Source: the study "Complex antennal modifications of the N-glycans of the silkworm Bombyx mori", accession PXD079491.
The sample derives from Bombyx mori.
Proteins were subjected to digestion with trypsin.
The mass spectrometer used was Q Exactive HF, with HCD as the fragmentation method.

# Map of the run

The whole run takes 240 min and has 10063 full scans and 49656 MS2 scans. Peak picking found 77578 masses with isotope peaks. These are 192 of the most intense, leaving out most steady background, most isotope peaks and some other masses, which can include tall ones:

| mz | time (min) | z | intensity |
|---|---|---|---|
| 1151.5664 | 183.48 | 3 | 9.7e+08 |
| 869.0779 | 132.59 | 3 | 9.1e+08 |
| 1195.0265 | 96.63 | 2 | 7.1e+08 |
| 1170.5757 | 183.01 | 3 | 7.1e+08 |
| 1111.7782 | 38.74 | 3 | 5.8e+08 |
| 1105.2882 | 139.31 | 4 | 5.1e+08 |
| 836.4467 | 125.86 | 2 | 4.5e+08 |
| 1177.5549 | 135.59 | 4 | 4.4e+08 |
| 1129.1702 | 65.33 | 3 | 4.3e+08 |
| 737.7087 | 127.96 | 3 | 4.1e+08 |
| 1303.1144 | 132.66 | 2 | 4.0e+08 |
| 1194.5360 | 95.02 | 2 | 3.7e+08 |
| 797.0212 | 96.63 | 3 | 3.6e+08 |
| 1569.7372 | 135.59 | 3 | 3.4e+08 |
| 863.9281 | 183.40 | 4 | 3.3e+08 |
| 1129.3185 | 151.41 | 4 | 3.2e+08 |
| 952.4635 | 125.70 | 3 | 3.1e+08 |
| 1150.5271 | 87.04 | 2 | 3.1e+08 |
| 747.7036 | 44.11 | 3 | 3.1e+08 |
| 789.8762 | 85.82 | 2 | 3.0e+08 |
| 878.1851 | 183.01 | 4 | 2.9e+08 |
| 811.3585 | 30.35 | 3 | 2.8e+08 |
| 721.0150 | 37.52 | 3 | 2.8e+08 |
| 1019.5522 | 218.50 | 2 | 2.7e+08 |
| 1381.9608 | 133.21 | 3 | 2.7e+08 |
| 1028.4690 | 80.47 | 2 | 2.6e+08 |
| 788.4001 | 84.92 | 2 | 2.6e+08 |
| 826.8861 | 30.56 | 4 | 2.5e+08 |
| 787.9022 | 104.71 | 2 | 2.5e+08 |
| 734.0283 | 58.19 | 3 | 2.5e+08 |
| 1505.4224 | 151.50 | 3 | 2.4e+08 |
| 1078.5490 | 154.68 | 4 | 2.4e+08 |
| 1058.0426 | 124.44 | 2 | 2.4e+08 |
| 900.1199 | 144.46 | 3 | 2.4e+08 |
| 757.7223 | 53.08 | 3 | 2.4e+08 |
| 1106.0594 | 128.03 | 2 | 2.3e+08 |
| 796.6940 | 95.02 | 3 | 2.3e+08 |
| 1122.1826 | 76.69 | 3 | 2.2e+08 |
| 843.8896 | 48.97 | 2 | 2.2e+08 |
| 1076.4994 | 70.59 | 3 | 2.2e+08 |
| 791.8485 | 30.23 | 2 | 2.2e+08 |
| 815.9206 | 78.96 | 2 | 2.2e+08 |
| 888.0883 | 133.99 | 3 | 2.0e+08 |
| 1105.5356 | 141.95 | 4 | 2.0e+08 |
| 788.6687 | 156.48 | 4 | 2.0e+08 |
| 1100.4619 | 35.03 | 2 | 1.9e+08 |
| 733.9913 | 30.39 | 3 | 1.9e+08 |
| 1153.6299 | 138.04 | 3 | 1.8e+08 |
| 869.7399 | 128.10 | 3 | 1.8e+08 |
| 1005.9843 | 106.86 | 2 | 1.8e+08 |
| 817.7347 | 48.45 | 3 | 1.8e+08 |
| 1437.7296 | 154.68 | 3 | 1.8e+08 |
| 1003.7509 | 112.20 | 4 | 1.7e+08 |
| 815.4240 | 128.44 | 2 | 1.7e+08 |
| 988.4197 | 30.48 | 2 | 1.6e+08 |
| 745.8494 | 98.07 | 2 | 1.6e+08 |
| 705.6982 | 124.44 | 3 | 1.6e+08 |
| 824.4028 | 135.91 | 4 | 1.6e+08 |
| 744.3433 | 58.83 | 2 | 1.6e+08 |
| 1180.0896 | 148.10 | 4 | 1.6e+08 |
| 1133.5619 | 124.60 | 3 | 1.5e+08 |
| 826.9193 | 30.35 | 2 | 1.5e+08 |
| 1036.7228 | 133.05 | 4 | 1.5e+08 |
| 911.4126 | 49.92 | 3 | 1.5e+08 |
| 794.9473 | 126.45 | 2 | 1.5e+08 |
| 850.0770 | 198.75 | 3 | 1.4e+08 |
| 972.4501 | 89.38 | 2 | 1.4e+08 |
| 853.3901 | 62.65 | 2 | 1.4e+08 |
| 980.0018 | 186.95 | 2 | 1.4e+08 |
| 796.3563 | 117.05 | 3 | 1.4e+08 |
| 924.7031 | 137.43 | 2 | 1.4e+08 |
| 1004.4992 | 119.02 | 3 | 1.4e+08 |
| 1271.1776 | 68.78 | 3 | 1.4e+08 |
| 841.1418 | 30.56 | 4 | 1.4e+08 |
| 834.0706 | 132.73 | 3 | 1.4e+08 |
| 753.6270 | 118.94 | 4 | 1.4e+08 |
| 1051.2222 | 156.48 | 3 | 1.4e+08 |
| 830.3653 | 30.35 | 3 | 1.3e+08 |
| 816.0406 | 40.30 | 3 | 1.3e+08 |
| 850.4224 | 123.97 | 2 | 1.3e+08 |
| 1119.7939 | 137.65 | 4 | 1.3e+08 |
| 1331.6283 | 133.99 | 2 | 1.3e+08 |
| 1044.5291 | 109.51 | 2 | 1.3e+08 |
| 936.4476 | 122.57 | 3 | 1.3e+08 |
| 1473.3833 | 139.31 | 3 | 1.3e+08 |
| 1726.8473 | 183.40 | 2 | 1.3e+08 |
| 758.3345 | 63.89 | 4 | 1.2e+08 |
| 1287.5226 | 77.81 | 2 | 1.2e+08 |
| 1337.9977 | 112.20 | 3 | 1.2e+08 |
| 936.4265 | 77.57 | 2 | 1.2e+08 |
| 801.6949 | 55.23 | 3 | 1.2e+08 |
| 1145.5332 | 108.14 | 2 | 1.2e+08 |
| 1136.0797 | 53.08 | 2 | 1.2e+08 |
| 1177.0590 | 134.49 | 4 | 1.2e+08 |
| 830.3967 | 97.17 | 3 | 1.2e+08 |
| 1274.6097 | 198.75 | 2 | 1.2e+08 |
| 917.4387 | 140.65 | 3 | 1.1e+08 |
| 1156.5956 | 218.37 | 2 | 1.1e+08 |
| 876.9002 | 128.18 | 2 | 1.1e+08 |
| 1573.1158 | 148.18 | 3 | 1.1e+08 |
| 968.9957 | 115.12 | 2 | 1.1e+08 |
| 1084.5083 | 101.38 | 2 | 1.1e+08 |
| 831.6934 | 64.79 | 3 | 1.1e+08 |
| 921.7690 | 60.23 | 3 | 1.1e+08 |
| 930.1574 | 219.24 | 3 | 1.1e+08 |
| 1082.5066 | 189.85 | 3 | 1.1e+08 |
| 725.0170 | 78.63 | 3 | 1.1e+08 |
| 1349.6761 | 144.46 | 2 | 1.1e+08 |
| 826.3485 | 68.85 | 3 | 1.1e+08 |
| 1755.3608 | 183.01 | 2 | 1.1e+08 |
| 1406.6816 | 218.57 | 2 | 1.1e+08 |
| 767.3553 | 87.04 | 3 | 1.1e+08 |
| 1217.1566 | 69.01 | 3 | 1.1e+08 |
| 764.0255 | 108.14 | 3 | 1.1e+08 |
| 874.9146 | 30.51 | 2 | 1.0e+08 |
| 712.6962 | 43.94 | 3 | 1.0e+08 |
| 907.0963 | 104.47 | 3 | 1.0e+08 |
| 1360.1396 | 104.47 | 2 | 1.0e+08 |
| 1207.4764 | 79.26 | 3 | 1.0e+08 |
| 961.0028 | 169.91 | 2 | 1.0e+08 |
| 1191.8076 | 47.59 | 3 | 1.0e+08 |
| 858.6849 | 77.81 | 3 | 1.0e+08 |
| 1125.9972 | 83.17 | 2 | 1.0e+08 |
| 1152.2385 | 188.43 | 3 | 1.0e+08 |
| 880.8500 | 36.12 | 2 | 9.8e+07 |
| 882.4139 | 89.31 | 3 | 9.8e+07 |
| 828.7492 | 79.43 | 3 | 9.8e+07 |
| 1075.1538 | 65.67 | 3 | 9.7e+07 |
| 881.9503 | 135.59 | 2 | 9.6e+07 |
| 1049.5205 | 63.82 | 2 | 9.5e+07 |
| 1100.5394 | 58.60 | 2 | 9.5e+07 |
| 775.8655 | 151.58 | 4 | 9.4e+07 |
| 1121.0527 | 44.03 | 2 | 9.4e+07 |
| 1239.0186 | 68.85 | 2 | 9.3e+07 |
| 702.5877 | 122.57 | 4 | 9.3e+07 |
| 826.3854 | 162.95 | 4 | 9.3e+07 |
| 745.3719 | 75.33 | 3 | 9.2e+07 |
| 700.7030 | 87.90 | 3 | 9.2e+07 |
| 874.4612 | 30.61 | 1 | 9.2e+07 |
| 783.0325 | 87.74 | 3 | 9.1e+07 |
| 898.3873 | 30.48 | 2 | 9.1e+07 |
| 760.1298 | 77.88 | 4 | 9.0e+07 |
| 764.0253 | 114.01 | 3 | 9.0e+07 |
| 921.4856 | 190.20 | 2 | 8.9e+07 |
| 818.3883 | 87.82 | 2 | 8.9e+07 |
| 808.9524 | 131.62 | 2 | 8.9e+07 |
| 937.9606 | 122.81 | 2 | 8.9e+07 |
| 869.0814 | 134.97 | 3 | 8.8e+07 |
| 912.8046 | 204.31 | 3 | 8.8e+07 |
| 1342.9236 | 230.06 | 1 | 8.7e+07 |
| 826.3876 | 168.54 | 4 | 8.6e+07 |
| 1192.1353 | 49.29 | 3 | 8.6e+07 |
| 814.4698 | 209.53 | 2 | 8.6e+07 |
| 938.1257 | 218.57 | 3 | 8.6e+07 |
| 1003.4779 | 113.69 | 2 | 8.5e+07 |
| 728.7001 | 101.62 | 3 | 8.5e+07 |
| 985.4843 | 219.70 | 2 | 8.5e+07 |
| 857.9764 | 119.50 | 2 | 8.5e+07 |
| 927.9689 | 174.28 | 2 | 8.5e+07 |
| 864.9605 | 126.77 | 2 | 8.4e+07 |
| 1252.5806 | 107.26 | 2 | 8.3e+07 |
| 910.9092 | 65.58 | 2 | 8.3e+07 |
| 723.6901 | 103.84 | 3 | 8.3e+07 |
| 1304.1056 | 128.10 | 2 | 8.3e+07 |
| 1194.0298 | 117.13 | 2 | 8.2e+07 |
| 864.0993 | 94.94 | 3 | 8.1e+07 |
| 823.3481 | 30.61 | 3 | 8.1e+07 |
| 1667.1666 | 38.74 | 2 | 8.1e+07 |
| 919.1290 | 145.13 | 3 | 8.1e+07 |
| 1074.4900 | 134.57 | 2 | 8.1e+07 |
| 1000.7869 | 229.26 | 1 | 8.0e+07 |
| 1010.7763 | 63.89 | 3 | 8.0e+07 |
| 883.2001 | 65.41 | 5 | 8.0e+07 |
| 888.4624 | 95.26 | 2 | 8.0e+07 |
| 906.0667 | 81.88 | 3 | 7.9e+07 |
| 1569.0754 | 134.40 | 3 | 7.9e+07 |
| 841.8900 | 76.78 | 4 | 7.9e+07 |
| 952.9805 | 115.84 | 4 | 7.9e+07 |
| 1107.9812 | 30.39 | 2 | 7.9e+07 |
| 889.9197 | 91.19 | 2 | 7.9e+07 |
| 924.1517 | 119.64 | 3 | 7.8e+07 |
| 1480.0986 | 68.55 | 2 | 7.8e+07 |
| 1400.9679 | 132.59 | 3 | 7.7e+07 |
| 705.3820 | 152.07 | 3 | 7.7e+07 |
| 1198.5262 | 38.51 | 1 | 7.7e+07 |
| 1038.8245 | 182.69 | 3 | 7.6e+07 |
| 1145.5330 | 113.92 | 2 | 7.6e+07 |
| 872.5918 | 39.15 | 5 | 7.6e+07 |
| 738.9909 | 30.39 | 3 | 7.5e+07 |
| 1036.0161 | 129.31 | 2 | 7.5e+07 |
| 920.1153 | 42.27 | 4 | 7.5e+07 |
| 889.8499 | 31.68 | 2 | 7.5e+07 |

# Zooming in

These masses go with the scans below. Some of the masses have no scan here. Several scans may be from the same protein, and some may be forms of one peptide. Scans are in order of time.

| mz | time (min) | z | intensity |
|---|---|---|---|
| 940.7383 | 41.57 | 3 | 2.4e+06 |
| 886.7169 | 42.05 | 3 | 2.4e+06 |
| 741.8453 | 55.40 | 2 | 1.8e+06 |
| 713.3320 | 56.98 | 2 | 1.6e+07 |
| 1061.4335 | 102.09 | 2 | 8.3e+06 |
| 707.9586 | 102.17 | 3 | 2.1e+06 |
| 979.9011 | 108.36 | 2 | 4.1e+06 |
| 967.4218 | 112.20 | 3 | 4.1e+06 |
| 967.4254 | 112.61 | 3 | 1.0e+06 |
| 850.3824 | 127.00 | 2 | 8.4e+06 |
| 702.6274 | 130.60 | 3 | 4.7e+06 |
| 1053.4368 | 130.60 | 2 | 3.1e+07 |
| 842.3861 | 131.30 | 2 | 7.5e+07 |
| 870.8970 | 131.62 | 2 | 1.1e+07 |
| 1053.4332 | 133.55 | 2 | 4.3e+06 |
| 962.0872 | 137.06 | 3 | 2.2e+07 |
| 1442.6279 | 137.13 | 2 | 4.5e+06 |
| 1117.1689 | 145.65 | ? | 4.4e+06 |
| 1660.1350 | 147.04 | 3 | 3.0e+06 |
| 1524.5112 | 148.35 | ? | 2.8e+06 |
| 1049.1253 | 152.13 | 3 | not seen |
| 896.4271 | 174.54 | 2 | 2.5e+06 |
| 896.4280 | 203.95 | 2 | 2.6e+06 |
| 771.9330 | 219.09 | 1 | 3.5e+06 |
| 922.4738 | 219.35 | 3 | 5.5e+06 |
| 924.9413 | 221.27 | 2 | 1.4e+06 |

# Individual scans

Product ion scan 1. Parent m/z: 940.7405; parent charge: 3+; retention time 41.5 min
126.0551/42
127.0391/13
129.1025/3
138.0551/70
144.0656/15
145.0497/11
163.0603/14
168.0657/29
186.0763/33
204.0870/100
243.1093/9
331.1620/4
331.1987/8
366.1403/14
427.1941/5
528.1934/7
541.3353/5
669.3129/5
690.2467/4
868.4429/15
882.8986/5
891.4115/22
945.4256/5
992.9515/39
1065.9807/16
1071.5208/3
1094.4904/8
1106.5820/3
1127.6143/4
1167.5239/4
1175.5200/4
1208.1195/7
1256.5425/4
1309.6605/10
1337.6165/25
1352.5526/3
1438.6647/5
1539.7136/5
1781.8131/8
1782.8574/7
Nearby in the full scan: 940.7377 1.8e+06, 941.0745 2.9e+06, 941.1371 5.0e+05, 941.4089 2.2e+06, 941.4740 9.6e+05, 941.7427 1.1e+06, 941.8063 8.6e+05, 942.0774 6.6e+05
What each peak is: 331.20: y3 +PSK | 541.34: y5 +PL | 1337.62: y12 | 669.31: y12²⁺ | 1438.66: y13 +T | 1539.71: y14 +T | 243.11: b2 +NQ | 129.10: y1-H2O | 427.19: b4-H2O | 138.06: ox HexNAc fragment | 144.07: ox HexNAc fragment | 168.07: ox HexNAc-2H2O | 186.08: ox HexNAc-H2O | 204.09: ox HexNAc | 366.14: ox HexHexNAc | 528.19: ox Hex2HexNAc | 891.41: Y0²⁺ | 992.95: Y1²⁺ | 1065.98: Y1+Fuc²⁺ | 1094.49: Y2²⁺ | 1167.52: Y2+Fuc²⁺ | 1175.52: Y3²⁺ | 1256.54: Y4²⁺ | 1781.81: Y0 | 331.16: QTT internal
Call: N[Glycan:HexNAc2Hex3Fuc1]QTTPDC[Carbamidomethyl]SAEHPLPSK (fairly high)
Protein: EGF-like domain-containing protein (A0A8R2R9B0)

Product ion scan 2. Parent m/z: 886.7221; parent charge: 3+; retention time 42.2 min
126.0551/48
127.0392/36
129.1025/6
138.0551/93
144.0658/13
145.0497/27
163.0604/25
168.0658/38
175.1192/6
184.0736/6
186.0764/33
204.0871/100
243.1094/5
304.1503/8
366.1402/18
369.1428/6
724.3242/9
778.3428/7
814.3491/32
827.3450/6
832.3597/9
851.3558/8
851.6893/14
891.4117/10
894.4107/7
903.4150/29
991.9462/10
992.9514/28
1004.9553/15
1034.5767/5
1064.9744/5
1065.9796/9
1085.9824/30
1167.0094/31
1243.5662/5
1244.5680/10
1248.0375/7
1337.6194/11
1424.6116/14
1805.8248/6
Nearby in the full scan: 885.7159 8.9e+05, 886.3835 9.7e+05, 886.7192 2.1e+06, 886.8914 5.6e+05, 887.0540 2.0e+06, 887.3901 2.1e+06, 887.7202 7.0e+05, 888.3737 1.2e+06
What each peak is: none made
Call: unassigned

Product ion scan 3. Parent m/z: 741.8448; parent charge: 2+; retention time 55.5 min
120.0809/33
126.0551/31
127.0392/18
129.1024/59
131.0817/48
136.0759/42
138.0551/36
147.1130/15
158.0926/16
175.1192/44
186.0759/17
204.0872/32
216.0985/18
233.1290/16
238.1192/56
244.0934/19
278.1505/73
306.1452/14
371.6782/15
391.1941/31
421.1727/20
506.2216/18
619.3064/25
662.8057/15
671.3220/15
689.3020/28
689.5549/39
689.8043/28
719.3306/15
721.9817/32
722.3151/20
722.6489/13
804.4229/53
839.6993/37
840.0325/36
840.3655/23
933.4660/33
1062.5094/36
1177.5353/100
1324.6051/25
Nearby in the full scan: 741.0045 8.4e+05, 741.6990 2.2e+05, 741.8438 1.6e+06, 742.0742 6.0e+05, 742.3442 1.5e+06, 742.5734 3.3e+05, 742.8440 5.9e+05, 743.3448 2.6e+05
What each peak is: 175.12: y1 +R | 391.19: y3 +SE | 506.22: y4 +D | 619.31: y5 +I | 804.42: y7 +GK | 933.47: y8 +E | 1062.51: y9 +E | 1177.54: y10 +D | 1324.61: y11 +F | 662.81: y11²⁺ | 306.15: b2 +[Carbamidomethyl]-TF | 421.17: b3 +D | 158.09: y1-NH3 | 131.08: a1 | 278.15: a2 | 120.08: immonium F
Call: [Carbamidomethyl]-TFDEEGKIDSER (fairly high)
Protein: Myosin regulatory light chain 2 (Q1HPS0)

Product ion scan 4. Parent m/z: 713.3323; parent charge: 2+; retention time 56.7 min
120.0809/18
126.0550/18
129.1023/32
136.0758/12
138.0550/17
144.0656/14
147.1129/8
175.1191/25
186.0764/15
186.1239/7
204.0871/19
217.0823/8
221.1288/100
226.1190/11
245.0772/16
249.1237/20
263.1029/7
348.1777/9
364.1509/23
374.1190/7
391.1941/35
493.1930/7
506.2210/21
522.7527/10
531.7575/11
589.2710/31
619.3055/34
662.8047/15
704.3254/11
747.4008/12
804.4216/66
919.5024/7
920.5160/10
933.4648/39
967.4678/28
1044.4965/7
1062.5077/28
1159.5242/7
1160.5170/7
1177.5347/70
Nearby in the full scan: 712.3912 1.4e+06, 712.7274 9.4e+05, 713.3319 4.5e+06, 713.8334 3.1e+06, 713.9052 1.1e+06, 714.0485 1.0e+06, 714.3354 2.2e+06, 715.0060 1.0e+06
Against scan 3, the neutral mass is about 57.02 Da lighter. Recurring here: that scan's y3, y4, y5, y7, y8, y9, y10 and y11²⁺. Moved by the same mass: scan 3's b2 to 249.12, b3 to 364.15.
What each peak is: 175.12: y1 +R | 391.19: y3 +SE | 506.22: y4 +D | 619.31: y5 +I | 747.40: y6 +K | 804.42: y7 +G | 933.46: y8 +E | 1062.51: y9 +E | 531.76: y9²⁺ | 1177.53: y10 +D | 589.27: y10²⁺ | 662.80: y11²⁺ +F | 249.12: b2 +TF | 364.15: b3 +D | 493.19: b4 +E | 1044.50: y9-H2O | 522.75: y9-H2O²⁺ | 1159.52: y10-H2O | 1160.52: y10-NH3 | 221.13: a2 | 704.33: p-H2O²⁺ | 186.12: GK internal | 217.08: SE internal | 245.08: DE internal | 263.10: FD internal | 374.12: DEE internal | 120.08: immonium F
Call: TFDEEGKIDSER (high)
Protein: Myosin regulatory light chain 2 (Q1HPS0)

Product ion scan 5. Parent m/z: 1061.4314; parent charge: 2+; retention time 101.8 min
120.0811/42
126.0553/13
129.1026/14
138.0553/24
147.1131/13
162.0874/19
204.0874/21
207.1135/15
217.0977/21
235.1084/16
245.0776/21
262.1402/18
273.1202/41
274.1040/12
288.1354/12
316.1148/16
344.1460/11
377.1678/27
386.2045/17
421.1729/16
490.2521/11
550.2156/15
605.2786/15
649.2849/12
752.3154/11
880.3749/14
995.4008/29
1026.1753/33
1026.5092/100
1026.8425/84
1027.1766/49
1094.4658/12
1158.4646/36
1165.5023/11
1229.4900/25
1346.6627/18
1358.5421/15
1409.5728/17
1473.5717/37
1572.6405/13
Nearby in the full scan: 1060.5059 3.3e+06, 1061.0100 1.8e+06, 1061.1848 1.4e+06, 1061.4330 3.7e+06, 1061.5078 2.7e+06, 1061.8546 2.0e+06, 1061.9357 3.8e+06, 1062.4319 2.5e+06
What each peak is: 147.11: y1 +K | 262.14: y2 +D | 377.17: y3 +D | 490.25: y4 +I | 605.28: y5 +D | 752.32: y6 +M[Oxidation] | 880.37: y7 +Q | 995.40: y8 +D | 1158.46: y9 +Y | 1358.54: y11 +EA | 1473.57: y12 +D | 1572.64: y13 +V | 235.11: b2 +FS | 421.17: b4 +AD | 550.22: b5 +E | 649.28: b6 +V | 129.10: y1-H2O | 1094.47: y9-CH4SO | 1165.50: y10-CH4SO | 1409.57: y12-CH4SO | 217.10: b2-H2O | 288.14: b3-H2O | 207.11: a2 | 245.08: DE internal | 274.10: SAD internal | 316.11: ADE internal | 344.15: DEV internal | 120.08: immonium F
Call: FSADEVDEAYDQM[Oxidation]DIDDK (high)
Protein: Myosin regulatory light chain 2 (Q1HPS0)

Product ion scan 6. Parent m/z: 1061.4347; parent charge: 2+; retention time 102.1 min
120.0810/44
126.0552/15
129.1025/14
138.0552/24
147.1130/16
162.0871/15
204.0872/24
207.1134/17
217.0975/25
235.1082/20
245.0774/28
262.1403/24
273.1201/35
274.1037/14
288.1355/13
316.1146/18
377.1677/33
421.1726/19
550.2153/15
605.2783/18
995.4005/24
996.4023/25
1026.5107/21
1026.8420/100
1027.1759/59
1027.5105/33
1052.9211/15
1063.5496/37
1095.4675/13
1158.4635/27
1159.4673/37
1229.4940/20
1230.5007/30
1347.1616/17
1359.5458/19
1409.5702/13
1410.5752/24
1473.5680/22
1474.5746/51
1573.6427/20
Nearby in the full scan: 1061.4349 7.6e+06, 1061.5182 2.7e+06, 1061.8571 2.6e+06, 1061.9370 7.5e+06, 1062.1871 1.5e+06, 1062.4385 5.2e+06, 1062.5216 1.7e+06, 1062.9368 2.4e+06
The same precursor as scan 5 and at about the same time. The peaks in common include scan 5's b5, y1, y2, y3, y5, y8, y9 and y12.
What each peak is: 147.11: y1 +K | 262.14: y2 +D | 377.17: y3 +D | 605.28: y5 +DI | 995.40: y8 +DQM[Oxidation] | 1158.46: y9 +Y | 1229.49: y10 +A | 1473.57: y12 +DE | 235.11: b2 +FS | 421.17: b4 +AD | 550.22: b5 +E | 129.10: y1-H2O | 1409.57: y12-CH4SO | 217.10: b2-H2O | 288.14: b3-H2O | 207.11: a2 | 1052.92: p-NH3²⁺ | 274.10: SAD internal | 316.11: ADE internal | 120.08: immonium F | 996.40: y8+i | 1159.47: y9+i | 1230.50: y10+i
Call: FSADEVDEAYDQM[Oxidation]DIDDK (high)
Protein: Myosin regulatory light chain 2 (Q1HPS0)

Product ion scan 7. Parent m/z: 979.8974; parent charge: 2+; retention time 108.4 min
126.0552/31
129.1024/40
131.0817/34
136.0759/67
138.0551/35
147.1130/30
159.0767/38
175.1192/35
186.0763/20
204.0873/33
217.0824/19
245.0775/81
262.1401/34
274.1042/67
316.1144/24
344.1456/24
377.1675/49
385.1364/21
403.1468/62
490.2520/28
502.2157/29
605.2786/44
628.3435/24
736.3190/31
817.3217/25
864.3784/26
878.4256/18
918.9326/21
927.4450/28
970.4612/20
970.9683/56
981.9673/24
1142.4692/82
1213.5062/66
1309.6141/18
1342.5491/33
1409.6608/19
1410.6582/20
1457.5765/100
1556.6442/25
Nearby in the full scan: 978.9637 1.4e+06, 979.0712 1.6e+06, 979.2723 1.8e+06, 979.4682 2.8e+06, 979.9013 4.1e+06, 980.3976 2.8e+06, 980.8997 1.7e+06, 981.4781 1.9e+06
Relative to scan 5, this peptide measures about 163.07 Da lighter. The peaks in common include scan 5's y1, y2, y3, y4 and y5.
What each peak is: 147.11: y1 +K | 262.14: y2 +D | 377.17: y3 +D | 490.25: y4 +I | 605.28: y5 +D | 736.32: y6 +M | 864.38: y7 +Q | 1142.47: y9 +YD | 1213.51: y10 +A | 1342.55: y11 +E | 1457.58: y12 +D | 1556.64: y13 +V | 159.08: b2 +SA | 274.10: b3 +D | 403.15: b4 +E | 502.22: b5 +V | 817.32: b8 +DEA | 129.10: y1-H2O | 385.14: b4-H2O | 131.08: a2 | 217.08: DE-CO internal | 245.08: DE internal | 316.11: ADE internal | 344.15: DEV internal | 136.08: immonium Y
Call: SADEVDEAYDQMDIDDK (high)
Protein: Myosin regulatory light chain 2 (Q1HPS0)

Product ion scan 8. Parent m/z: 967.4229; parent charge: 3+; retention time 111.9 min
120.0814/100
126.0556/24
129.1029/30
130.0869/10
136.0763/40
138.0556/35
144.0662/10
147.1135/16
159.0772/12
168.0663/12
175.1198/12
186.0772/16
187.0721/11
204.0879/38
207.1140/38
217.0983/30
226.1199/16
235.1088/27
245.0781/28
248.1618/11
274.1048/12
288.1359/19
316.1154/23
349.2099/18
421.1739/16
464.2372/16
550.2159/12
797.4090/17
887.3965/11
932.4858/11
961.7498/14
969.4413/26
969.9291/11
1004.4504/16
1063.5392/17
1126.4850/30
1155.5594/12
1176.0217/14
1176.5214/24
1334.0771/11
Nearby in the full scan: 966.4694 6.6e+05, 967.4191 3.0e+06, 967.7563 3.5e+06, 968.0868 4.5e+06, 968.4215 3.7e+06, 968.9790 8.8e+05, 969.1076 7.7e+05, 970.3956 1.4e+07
Against scan 6, this peptide measures about 778.39 Da heavier. The peaks in common include that scan's b2, b4, b5 and y1. Shifted by that mass: scan 6's y3 to 1155.56 (y10 here).
What each peak is: 147.11: y1 +K | 248.16: y2 +T | 349.21: y3 +T | 464.24: y4 +D | 797.41: y7 +GYI | 1155.56: y10 +DDK | 887.40: y15²⁺ | 1004.45: y17²⁺ +AY | 1126.49: y19²⁺ +DE | 1176.02: y20²⁺ +V | 235.11: b2 +FS | 421.17: b4 +AD | 550.22: b5 +E | 129.10: y1-H2O | 130.09: y1-NH3 | 217.10: b2-H2O | 288.14: b3-H2O | 207.11: a2 | 961.75: p-NH3³⁺ | 159.08: SA internal | 187.07: AD internal | 245.08: DE internal | 274.10: SAD internal | 316.12: ADE internal | 120.08: immonium F | 136.08: immonium Y | 1176.52: y20²⁺+i
Call: FSADEVDEAYDQM[Oxidation]DIDDKGYIDTTK (high)
Protein: Myosin regulatory light chain 2 (Q1HPS0)

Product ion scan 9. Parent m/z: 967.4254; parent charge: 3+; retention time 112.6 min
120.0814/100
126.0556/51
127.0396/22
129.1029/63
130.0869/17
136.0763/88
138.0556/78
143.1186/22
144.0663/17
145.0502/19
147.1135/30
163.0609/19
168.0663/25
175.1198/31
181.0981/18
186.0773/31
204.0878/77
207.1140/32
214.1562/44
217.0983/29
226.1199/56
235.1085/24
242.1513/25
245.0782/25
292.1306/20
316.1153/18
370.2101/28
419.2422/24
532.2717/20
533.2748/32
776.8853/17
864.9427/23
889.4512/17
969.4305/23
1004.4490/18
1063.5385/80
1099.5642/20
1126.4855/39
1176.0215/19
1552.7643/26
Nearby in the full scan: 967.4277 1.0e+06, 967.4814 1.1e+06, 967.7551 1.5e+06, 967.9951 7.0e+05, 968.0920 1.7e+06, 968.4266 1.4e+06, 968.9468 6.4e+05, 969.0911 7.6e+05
Same precursor as scan 8. The peaks in common include that scan's b2, y1, y17²⁺, y19²⁺ and y20²⁺.
What each peak is: 147.11: y1 +K | 1004.45: y17²⁺ | 1126.49: y19²⁺ +DE | 1176.02: y20²⁺ +V | 235.11: b2 +FS | 129.10: y1-H2O | 130.09: y1-NH3 | 217.10: b2-H2O | 207.11: a2 | 316.12: ADE internal | 120.08: immonium F | 136.08: immonium Y
Call: FSADEVDEAYDQM[Oxidation]DIDDKGYIDTTK (low)
Protein: Myosin regulatory light chain 2 (Q1HPS0), if the peptide is right

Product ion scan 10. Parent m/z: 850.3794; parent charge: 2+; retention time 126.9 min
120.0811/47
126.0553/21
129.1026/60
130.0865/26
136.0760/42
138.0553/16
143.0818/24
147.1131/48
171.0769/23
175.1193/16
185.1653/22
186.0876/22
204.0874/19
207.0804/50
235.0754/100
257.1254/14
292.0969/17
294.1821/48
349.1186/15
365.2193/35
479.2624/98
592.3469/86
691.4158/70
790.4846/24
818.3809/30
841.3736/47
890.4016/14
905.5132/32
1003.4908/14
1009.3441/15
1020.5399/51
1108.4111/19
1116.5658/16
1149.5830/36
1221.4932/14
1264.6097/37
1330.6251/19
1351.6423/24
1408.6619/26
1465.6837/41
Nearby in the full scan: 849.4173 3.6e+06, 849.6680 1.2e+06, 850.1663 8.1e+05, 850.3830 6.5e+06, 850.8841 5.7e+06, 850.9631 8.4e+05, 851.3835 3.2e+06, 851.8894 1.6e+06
What each peak is: 147.11: y1 +K | 294.18: y2 +F | 365.22: y3 +A | 479.26: y4 +N | 592.35: y5 +I | 691.42: y6 +V | 790.48: y7 +V | 905.51: y8 +D | 1020.54: y9 +D | 1149.58: y10 +E | 1264.61: y11 +D | 1351.64: y12 +S | 1408.66: y13 +G | 1465.68: y14 +G | 235.08: b2 +M[Oxidation]S | 292.10: b3 +G | 349.12: b4 +G | 1009.34: b10 | 1108.41: b11 +V | 1221.49: b12 +I | 129.10: y1-H2O | 130.09: y1-NH3 | 171.08: b2-CH4SO | 207.08: a2 | 818.38: p-CH4SO²⁺ | 841.37: p-H2O²⁺ | 186.09: NA internal | 120.08: immonium F
Call: M[Oxidation]SGGSDEDDVVINAFK (high)
Protein: Myosin regulatory light chain 2 (Q1HPS0)

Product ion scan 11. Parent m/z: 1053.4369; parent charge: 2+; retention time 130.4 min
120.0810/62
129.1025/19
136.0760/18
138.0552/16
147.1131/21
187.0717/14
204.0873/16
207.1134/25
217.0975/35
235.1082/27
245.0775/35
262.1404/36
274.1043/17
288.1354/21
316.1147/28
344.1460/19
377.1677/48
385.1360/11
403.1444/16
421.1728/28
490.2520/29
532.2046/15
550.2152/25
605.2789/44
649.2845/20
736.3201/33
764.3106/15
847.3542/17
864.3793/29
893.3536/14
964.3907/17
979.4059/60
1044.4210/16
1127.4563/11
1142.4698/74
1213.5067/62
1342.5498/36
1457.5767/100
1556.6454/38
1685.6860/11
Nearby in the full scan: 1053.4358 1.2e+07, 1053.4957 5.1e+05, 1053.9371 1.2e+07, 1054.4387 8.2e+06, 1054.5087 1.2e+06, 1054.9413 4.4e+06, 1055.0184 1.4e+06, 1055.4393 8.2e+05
Relative to scan 5, this peptide measures about 15.99 Da lighter. The peaks in common include that scan's b4, b5, b6, y1, y2, y3, y4 and y5. Shifted by that mass: that scan's y6 to 736.32, y7 to 864.38, y8 to 979.41, y9 to 1142.47, y11 to 1342.55.
What each peak is: 147.11: y1 +K | 262.14: y2 +D | 377.17: y3 +D | 490.25: y4 +I | 605.28: y5 +D | 736.32: y6 +M | 864.38: y7 +Q | 979.41: y8 +D | 1142.47: y9 +Y | 1213.51: y10 +A | 1342.55: y11 +E | 1457.58: y12 +D | 1556.65: y13 +V | 1685.69: y14 +E | 235.11: b2 +FS | 421.17: b4 +AD | 550.22: b5 +E | 649.28: b6 +V | 764.31: b7 +D | 893.35: b8 +E | 964.39: b9 +A | 1127.46: b10 +Y | 129.10: y1-H2O | 847.35: y7-NH3 | 217.10: b2-H2O | 288.14: b3-H2O | 532.20: b5-H2O | 207.11: a2 | 1044.42: p-H2O²⁺ | 187.07: AD internal | 245.08: DE internal | 274.10: SAD internal | 316.11: ADE internal | 344.15: DEV internal | 403.14: SADE internal | 120.08: immonium F | 136.08: immonium Y
Call: FSADEVDEAYDQMDIDDK (high)
Protein: Myosin regulatory light chain 2 (Q1HPS0)

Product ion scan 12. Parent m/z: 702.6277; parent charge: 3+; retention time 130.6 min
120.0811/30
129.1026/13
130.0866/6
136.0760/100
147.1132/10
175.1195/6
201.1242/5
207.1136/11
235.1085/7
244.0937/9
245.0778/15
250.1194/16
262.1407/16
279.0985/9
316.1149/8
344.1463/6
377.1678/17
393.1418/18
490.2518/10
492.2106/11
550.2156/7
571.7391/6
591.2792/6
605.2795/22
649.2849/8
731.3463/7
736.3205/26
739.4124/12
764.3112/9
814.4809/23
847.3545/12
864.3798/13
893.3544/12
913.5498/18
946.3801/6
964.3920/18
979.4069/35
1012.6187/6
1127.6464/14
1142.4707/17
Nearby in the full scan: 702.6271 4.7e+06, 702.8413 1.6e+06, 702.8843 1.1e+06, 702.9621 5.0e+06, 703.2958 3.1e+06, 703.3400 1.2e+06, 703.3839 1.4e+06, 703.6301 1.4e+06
The same neutral mass as scan 11, in a different charge state and at about the same time. Shared peaks include scan 11's y2, y3, y4, y5, y6, y7, y8 and y9.
What each peak is: 147.11: y1 +K | 262.14: y2 +D | 377.17: y3 +D | 490.25: y4 +I | 605.28: y5 +D | 736.32: y6 +M | 864.38: y7 +Q | 979.41: y8 +D | 1142.47: y9 +Y | 571.74: y9²⁺ | 235.11: b2 +FS | 550.22: b5 +ADE | 649.28: b6 +V | 764.31: b7 +D | 893.35: b8 +E | 964.39: b9 +A | 129.10: y1-H2O | 130.09: y1-NH3 | 847.35: y7-NH3 | 946.38: b9-H2O | 207.11: a2 | 244.09: DQ internal | 245.08: DE internal | 279.10: YD internal | 316.11: ADE internal | 344.15: DEV internal | 120.08: immonium F | 136.08: immonium Y
Call: FSADEVDEAYDQMDIDDK (high)
Protein: Myosin regulatory light chain 2 (Q1HPS0)

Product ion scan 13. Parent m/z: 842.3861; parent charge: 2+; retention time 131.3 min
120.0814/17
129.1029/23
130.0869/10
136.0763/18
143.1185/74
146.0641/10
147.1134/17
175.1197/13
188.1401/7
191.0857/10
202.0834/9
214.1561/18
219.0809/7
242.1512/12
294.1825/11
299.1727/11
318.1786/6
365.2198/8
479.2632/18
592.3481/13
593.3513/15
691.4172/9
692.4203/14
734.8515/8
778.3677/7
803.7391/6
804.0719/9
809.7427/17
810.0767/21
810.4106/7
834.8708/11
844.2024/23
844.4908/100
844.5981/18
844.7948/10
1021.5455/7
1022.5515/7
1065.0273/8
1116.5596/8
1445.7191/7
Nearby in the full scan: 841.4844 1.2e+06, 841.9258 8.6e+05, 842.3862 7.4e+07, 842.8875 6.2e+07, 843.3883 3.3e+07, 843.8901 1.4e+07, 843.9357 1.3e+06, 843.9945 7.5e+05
Relative to scan 10, this peptide measures about 15.99 Da lighter. The peaks in common include that scan's y1, y2, y3, y4, y5 and y6.
What each peak is: 147.11: y1 +K | 294.18: y2 +F | 365.22: y3 +A | 479.26: y4 +N | 592.35: y5 +I | 691.42: y6 +V | 219.08: b2 +MS | 129.10: y1-H2O | 130.09: y1-NH3 | 191.09: a2 | 120.08: immonium F
Call: MSGGSDEDDVVINAFK (fairly high)
Protein: Myosin regulatory light chain 2 (Q1HPS0)

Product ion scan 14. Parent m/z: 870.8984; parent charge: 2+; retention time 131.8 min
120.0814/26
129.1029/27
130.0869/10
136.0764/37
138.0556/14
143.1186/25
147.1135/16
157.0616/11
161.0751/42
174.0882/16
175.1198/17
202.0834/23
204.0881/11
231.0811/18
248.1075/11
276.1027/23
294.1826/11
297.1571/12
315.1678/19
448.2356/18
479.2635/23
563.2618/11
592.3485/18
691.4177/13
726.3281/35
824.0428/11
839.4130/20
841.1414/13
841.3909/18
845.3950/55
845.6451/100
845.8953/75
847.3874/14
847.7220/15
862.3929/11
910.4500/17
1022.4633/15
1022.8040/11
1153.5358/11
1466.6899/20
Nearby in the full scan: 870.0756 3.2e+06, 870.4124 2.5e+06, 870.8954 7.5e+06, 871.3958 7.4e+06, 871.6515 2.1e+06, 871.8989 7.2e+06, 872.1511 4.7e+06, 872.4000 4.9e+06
What each peak is: 147.11: y1 +K | 294.18: y2 +F | 479.26: y4 +NA | 592.35: y5 +I | 691.42: y6 +V | 276.10: b2 +[Carbamidomethyl]-MS | 129.10: y1-H2O | 130.09: y1-NH3 | 161.08: a1 | 248.11: a2 | 202.08: SGG internal | 120.08: immonium F
Call: [Carbamidomethyl]-MSGGSDEDDVVINAFK (very low)
Protein: Myosin regulatory light chain 2 (Q1HPS0), if the peptide is right

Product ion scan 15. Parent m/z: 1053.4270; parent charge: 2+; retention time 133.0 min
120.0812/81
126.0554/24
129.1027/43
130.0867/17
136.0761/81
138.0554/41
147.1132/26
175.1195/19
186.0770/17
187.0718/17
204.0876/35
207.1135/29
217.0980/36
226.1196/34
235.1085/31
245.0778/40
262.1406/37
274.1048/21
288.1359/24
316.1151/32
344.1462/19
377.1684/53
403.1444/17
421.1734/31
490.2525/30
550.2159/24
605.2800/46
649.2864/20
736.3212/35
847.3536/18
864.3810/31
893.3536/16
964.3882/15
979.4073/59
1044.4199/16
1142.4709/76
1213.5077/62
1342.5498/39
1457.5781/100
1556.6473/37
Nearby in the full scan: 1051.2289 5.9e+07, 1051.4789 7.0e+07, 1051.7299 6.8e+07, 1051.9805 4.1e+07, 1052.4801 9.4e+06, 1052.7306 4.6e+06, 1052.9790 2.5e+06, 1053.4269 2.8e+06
The same precursor as scan 11, but 3 min later. Shared peaks include that scan's y6, y7, y8, y9, y10, y11, y12 and y13.
What each peak is: 147.11: y1 +K | 262.14: y2 +D | 377.17: y3 +D | 490.25: y4 +I | 605.28: y5 +D | 736.32: y6 +M | 864.38: y7 +Q | 979.41: y8 +D | 1142.47: y9 +Y | 1213.51: y10 +A | 1342.55: y11 +E | 1457.58: y12 +D | 1556.65: y13 +V | 235.11: b2 +FS | 421.17: b4 +AD | 550.22: b5 +E | 649.29: b6 +V | 893.35: b8 +DE | 964.39: b9 +A | 129.10: y1-H2O | 130.09: y1-NH3 | 847.35: y7-NH3 | 217.10: b2-H2O | 288.14: b3-H2O | 207.11: a2 | 1044.42: p-H2O²⁺ | 187.07: AD internal | 245.08: DE internal | 274.10: SAD internal | 316.12: ADE internal | 344.15: DEV internal | 403.14: SADE internal | 120.08: immonium F | 136.08: immonium Y
Call: FSADEVDEAYDQMDIDDK (high)
Protein: Myosin regulatory light chain 2 (Q1HPS0)

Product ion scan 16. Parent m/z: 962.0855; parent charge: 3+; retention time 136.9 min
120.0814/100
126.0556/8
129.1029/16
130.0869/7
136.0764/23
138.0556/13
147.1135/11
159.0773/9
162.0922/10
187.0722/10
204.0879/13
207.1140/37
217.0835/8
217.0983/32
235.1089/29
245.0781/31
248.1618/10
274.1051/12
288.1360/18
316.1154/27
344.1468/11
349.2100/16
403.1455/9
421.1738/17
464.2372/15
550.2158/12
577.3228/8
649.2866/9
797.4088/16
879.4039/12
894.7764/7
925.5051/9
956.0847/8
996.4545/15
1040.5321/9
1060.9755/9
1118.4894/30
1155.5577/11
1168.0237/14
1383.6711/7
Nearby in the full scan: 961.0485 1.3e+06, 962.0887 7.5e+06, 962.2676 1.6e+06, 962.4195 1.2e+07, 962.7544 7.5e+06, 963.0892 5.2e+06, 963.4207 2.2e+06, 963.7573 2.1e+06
Compared with scan 8, this peptide measures about 16.01 Da lighter. The peaks in common include that scan's b4, b5, y1, y2, y3, y4, y7 and y10. Shifted by that mass, divided by the ion's charge: that scan's y15²⁺ to 879.40, y17²⁺ to 996.45, y19²⁺ to 1118.49, y20²⁺ to 1168.02.
What each peak is: 147.11: y1 +K | 248.16: y2 +T | 349.21: y3 +T | 464.24: y4 +D | 577.32: y5 +I | 797.41: y7 +GY | 925.51: y8 +K | 1040.53: y9 +D | 1155.56: y10 +D | 1383.67: y12 +DI | 879.40: y15²⁺ +DQM | 996.45: y17²⁺ +AY | 1060.98: y18²⁺ +E | 1118.49: y19²⁺ +D | 1168.02: y20²⁺ +V | 235.11: b2 +FS | 421.17: b4 +AD | 550.22: b5 +E | 649.29: b6 +V | 129.10: y1-H2O | 130.09: y1-NH3 | 217.10: b2-H2O | 288.14: b3-H2O | 207.11: a2 | 956.08: p-H2O³⁺ | 159.08: SA internal | 187.07: AD internal | 217.08: DT internal | 245.08: DE internal | 274.11: SAD internal | 316.12: ADE internal | 344.15: DEV internal | 403.15: SADE internal | 120.08: immonium F | 136.08: immonium Y
Call: FSADEVDEAYDQMDIDDKGYIDTTK (high)
Protein: Myosin regulatory light chain 2 (Q1HPS0)

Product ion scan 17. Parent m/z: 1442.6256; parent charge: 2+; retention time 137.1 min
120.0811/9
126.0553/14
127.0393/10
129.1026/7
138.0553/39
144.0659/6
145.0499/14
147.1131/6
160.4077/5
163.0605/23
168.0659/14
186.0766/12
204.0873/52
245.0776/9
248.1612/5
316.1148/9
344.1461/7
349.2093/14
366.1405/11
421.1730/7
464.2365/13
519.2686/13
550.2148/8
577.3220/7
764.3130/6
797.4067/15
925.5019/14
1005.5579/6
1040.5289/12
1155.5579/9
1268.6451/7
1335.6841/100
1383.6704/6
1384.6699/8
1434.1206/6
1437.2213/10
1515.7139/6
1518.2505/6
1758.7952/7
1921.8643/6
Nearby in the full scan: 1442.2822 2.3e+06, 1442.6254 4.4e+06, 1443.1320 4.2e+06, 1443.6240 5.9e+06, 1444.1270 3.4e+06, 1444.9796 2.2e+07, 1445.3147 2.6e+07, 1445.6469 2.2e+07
The same neutral mass as scan 16, in a different charge state and at about the same time. Recurring here: scan 16's y3, y4, y5, y7, y8, y9, y10 and y12.
What each peak is: 147.11: y1 +K | 248.16: y2 +T | 349.21: y3 +T | 464.24: y4 +D | 577.32: y5 +I | 797.41: y7 +GY | 925.50: y8 +K | 1040.53: y9 +D | 1155.56: y10 +D | 1268.65: y11 +I | 1383.67: y12 +D | 421.17: b4 | 550.21: b5 +E | 764.31: b7 +VD | 129.10: y1-H2O | 1434.12: p-NH3²⁺ | 316.11: ADE internal | 344.15: DEV internal | 120.08: immonium F | 1384.67: y12+i
Call: FSADEVDEAYDQMDIDDKGYIDTTK (high)
Protein: Myosin regulatory light chain 2 (Q1HPS0)

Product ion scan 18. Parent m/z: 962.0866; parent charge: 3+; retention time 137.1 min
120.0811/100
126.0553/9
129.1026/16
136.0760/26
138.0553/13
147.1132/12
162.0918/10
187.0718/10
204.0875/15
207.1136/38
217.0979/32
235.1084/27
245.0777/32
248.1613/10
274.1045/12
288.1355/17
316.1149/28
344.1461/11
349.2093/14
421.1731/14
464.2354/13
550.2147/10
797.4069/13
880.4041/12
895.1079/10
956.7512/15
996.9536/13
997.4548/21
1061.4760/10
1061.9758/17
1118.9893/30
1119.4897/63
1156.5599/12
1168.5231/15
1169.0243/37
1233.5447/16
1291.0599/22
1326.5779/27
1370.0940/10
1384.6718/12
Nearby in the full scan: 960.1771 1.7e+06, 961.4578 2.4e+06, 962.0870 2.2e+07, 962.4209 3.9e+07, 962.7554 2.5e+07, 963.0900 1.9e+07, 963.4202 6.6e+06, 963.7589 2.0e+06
Same neutral mass as scan 17, at another charge and at about the same time. The peaks in common include scan 17's b4, b5, y1, y2, y3, y4 and y7.
What each peak is: 147.11: y1 +K | 248.16: y2 +T | 349.21: y3 +T | 464.24: y4 +D | 797.41: y7 +GYI | 235.11: b2 +FS | 421.17: b4 +AD | 550.21: b5 +E | 129.10: y1-H2O | 217.10: b2-H2O | 288.14: b3-H2O | 207.11: a2 | 274.10: SAD internal | 316.11: ADE internal | 344.15: DEV internal | 120.08: immonium F | 136.08: immonium Y
Call: FSADEVDEAYDQMDIDDKGYIDTTK (fairly high)
Protein: Myosin regulatory light chain 2 (Q1HPS0)

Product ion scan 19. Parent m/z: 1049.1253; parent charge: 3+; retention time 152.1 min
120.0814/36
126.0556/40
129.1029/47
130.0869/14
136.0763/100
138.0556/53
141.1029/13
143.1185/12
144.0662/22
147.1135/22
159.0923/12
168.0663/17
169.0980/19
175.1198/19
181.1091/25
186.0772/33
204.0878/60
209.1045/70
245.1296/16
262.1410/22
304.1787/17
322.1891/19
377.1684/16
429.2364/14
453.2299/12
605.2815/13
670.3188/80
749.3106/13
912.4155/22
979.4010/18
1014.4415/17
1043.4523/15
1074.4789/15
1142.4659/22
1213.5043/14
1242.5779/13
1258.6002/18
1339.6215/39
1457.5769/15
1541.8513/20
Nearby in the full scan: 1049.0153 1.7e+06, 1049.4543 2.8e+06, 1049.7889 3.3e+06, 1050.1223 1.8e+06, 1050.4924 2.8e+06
Relative to scan 12, the neutral mass is about 1039.49 Da heavier. Recurring here: scan 12's y1, y2, y3, y5, y8 and y9.
What each peak is: 147.11: y1 +K | 262.14: y2 +D | 377.17: y3 +D | 605.28: y5 +DI | 979.40: y8 +DQM | 1142.47: y9 +Y | 1213.50: y10 +A | 1457.58: y12 +DE | 209.10: b2 +HA | 322.19: b3 +L | 453.23: b4 +M | 912.42: b8 | 129.10: y1-H2O | 130.09: y1-NH3 | 304.18: b3-H2O | 181.11: a2 | 1043.45: p-NH3³⁺ | 120.08: immonium F | 136.08: immonium Y | 159.09: immonium W
Call: HALMTWGDKFSADEVDEAYDQMDIDDK (fairly high)
Protein: Myosin regulatory light chain 2 (Q1HPS0)

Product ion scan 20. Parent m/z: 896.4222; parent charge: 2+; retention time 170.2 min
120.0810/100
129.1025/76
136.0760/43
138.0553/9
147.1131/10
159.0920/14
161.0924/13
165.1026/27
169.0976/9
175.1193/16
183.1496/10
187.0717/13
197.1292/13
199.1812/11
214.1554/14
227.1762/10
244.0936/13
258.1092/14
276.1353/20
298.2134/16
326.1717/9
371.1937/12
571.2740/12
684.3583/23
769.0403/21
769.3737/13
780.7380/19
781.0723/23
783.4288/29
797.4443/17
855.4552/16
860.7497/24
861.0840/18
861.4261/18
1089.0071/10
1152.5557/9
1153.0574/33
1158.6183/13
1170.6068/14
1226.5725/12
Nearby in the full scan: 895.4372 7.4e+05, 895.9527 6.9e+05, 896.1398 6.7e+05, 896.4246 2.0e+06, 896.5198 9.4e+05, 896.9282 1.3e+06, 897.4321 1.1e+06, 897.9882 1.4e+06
What each peak is: 161.09: y2 +AA | 227.18: b2 +LI | 298.21: b3 +A | 783.43: b8-H2O | 199.18: a2
Call: LIAMLTASAEEEEGGEAA (low)
Protein: Myosin regulatory light chain 2 (Q1HPS0), if the peptide is right

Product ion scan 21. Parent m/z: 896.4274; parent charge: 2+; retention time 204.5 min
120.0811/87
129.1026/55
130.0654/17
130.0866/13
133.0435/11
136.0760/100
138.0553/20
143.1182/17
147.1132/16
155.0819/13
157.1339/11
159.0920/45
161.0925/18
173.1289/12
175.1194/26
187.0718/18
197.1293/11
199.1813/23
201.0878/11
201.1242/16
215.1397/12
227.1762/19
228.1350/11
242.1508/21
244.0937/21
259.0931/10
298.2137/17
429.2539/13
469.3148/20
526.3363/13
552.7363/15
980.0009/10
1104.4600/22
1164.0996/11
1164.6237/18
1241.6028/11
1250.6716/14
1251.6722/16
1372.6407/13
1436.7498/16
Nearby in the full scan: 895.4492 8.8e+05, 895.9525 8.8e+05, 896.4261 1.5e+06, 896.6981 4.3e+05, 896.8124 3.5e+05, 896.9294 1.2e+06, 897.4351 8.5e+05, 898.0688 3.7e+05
What each peak is: 161.09: y2 +AA | 227.18: b2 +LI | 298.21: b3 +A | 429.25: b4 +M | 1241.60: b12-H2O | 199.18: a2
Call: LIAMLTASAEEEEGGEAA (low)
Protein: Myosin regulatory light chain 2 (Q1HPS0), if the peptide is right

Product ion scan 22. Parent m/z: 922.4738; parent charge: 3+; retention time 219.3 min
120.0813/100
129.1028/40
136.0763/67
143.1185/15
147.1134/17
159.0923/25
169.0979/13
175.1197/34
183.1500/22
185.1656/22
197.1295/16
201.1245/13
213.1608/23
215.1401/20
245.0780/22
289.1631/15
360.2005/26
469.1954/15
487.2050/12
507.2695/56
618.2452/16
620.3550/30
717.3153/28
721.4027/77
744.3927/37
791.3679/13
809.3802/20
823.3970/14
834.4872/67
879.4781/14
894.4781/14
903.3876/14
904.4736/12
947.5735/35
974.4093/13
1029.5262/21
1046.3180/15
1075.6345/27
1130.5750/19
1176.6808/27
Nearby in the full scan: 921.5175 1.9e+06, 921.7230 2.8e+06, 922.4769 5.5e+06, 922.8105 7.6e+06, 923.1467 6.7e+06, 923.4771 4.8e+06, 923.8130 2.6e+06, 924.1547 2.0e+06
What each peak is: 175.12: y1 +R | 289.16: y2 +N | 360.20: y3 +A | 507.27: y4 +F | 620.36: y5 +L | 721.40: y6 +T | 834.49: y7 +L | 947.57: y8 +L | 1075.63: y9 +Q | 1176.68: y10 +T | 487.21: b4 | 618.25: b5 +M | 717.32: b6 +V | 903.39: b8 +GE | 974.41: b9 +A | 469.20: b4-H2O | 215.14: a2 | 245.08: DE internal | 120.08: immonium F
Call: ELDEMVGEASGPINFTQLLTLFANR (high)
Protein: Myosin regulatory light chain 2 (Q1HPS0)

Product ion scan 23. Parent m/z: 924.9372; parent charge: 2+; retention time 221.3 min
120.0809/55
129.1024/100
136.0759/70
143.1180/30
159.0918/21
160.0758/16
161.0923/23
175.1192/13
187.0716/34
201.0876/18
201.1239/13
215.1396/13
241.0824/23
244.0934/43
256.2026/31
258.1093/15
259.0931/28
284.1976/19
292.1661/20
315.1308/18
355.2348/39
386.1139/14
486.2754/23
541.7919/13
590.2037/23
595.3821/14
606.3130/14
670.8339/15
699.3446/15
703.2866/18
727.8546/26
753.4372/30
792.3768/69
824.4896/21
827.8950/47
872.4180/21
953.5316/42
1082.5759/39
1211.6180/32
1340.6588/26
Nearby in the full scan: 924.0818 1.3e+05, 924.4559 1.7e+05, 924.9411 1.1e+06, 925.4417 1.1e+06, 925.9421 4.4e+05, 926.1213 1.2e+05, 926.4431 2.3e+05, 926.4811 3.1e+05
What each peak is: 161.09: y2 +AA | 284.20: b2 +[Carbamidomethyl]-LI | 355.23: b3 +A | 486.28: b4 +M | 753.44: b7-H2O | 143.12: a1 | 256.20: a2
Call: [Carbamidomethyl]-LIAMLTASAEEEEGGEAA (very low)
Protein: Myosin regulatory light chain 2 (Q1HPS0), if the peptide is right

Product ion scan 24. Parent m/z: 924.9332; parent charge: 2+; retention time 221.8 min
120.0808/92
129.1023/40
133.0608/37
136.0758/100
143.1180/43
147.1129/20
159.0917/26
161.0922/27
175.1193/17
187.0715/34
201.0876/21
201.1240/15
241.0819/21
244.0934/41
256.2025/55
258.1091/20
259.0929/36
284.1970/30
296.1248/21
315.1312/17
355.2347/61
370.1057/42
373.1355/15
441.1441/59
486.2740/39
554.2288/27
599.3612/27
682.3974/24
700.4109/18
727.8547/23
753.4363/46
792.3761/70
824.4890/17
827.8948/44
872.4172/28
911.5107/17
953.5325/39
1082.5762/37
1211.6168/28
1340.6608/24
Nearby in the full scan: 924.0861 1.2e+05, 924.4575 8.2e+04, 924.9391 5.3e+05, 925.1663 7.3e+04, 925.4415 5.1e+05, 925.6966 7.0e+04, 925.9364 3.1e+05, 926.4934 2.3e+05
What each peak is: 161.09: y2 +AA | 284.20: b2 +[Carbamidomethyl]-LI | 355.23: b3 +A | 486.27: b4 +M | 599.36: b5 +L | 700.41: b6 +T | 682.40: b6-H2O | 753.44: b7-H2O | 911.51: b9-H2O | 143.12: a1 | 256.20: a2 | 244.09: EGG internal | 258.11: GEA internal | 315.13: GGEA internal | 373.14: EEGG internal
Call: [Carbamidomethyl]-LIAMLTASAEEEEGGEAA (low)
Protein: Myosin regulatory light chain 2 (Q1HPS0), if the peptide is right

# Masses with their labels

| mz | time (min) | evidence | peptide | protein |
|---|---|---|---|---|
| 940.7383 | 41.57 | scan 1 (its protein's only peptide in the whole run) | N[Glycan:HexNAc2Hex3Fuc1]QTTPDC[Carbamidomethyl]SAEHPLPSK | EGF-like domain-containing protein (A0A8R2R9B0) (rests on one peptide) |
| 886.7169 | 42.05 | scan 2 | no label | - |
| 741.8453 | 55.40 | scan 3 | [Carbamidomethyl]-TFDEEGKIDSER | Myosin regulatory light chain 2 (Q1HPS0) |
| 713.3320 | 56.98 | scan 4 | TFDEEGKIDSER | Myosin regulatory light chain 2 (Q1HPS0) |
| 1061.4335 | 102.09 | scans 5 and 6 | FSADEVDEAYDQM[Oxidation]DIDDK | Myosin regulatory light chain 2 (Q1HPS0) |
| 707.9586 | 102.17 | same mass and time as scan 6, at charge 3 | FSADEVDEAYDQM[Oxidation]DIDDK | Myosin regulatory light chain 2 (Q1HPS0) |
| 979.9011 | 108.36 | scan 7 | SADEVDEAYDQMDIDDK | Myosin regulatory light chain 2 (Q1HPS0) |
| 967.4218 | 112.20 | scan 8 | FSADEVDEAYDQM[Oxidation]DIDDKGYIDTTK | Myosin regulatory light chain 2 (Q1HPS0) |
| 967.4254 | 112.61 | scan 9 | FSADEVDEAYDQM[Oxidation]DIDDKGYIDTTK (uncertain) | Myosin regulatory light chain 2 (Q1HPS0), if the peptide is right |
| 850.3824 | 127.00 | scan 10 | M[Oxidation]SGGSDEDDVVINAFK | Myosin regulatory light chain 2 (Q1HPS0) |
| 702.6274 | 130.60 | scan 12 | FSADEVDEAYDQMDIDDK | Myosin regulatory light chain 2 (Q1HPS0) |
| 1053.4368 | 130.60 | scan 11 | FSADEVDEAYDQMDIDDK | Myosin regulatory light chain 2 (Q1HPS0) |
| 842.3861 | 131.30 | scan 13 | MSGGSDEDDVVINAFK | Myosin regulatory light chain 2 (Q1HPS0) |
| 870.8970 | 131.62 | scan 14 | [Carbamidomethyl]-MSGGSDEDDVVINAFK (only a guess) | Myosin regulatory light chain 2 (Q1HPS0), if the peptide is right |
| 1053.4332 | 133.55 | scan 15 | FSADEVDEAYDQMDIDDK | Myosin regulatory light chain 2 (Q1HPS0) |
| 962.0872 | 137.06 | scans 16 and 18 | FSADEVDEAYDQMDIDDKGYIDTTK | Myosin regulatory light chain 2 (Q1HPS0) |
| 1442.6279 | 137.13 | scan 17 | FSADEVDEAYDQMDIDDKGYIDTTK | Myosin regulatory light chain 2 (Q1HPS0) |
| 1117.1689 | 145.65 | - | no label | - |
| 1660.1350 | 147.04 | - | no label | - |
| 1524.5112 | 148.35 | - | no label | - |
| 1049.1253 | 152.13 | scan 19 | HALMTWGDKFSADEVDEAYDQMDIDDK | Myosin regulatory light chain 2 (Q1HPS0) |
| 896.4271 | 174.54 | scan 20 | LIAMLTASAEEEEGGEAA (uncertain) | Myosin regulatory light chain 2 (Q1HPS0), if the peptide is right |
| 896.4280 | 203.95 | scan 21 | LIAMLTASAEEEEGGEAA (uncertain) | Myosin regulatory light chain 2 (Q1HPS0), if the peptide is right |
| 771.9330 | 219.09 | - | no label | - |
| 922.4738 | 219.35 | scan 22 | ELDEMVGEASGPINFTQLLTLFANR | Myosin regulatory light chain 2 (Q1HPS0) |
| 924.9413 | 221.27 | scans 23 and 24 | [Carbamidomethyl]-LIAMLTASAEEEEGGEAA (only a guess) | Myosin regulatory light chain 2 (Q1HPS0), if the peptide is right |

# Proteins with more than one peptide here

- Scans 3, 4, 5, 6, 7, 8, 10, 11, 12, 13, 15, 16, 17, 18, 19 and 22: 7 peptides of Myosin regulatory light chain 2 (Q1HPS0). These scans cover residues 95-147 and 150-183 of its 201 residues. Scans 9, 14, 20, 21, 23 and 24 may belong here too.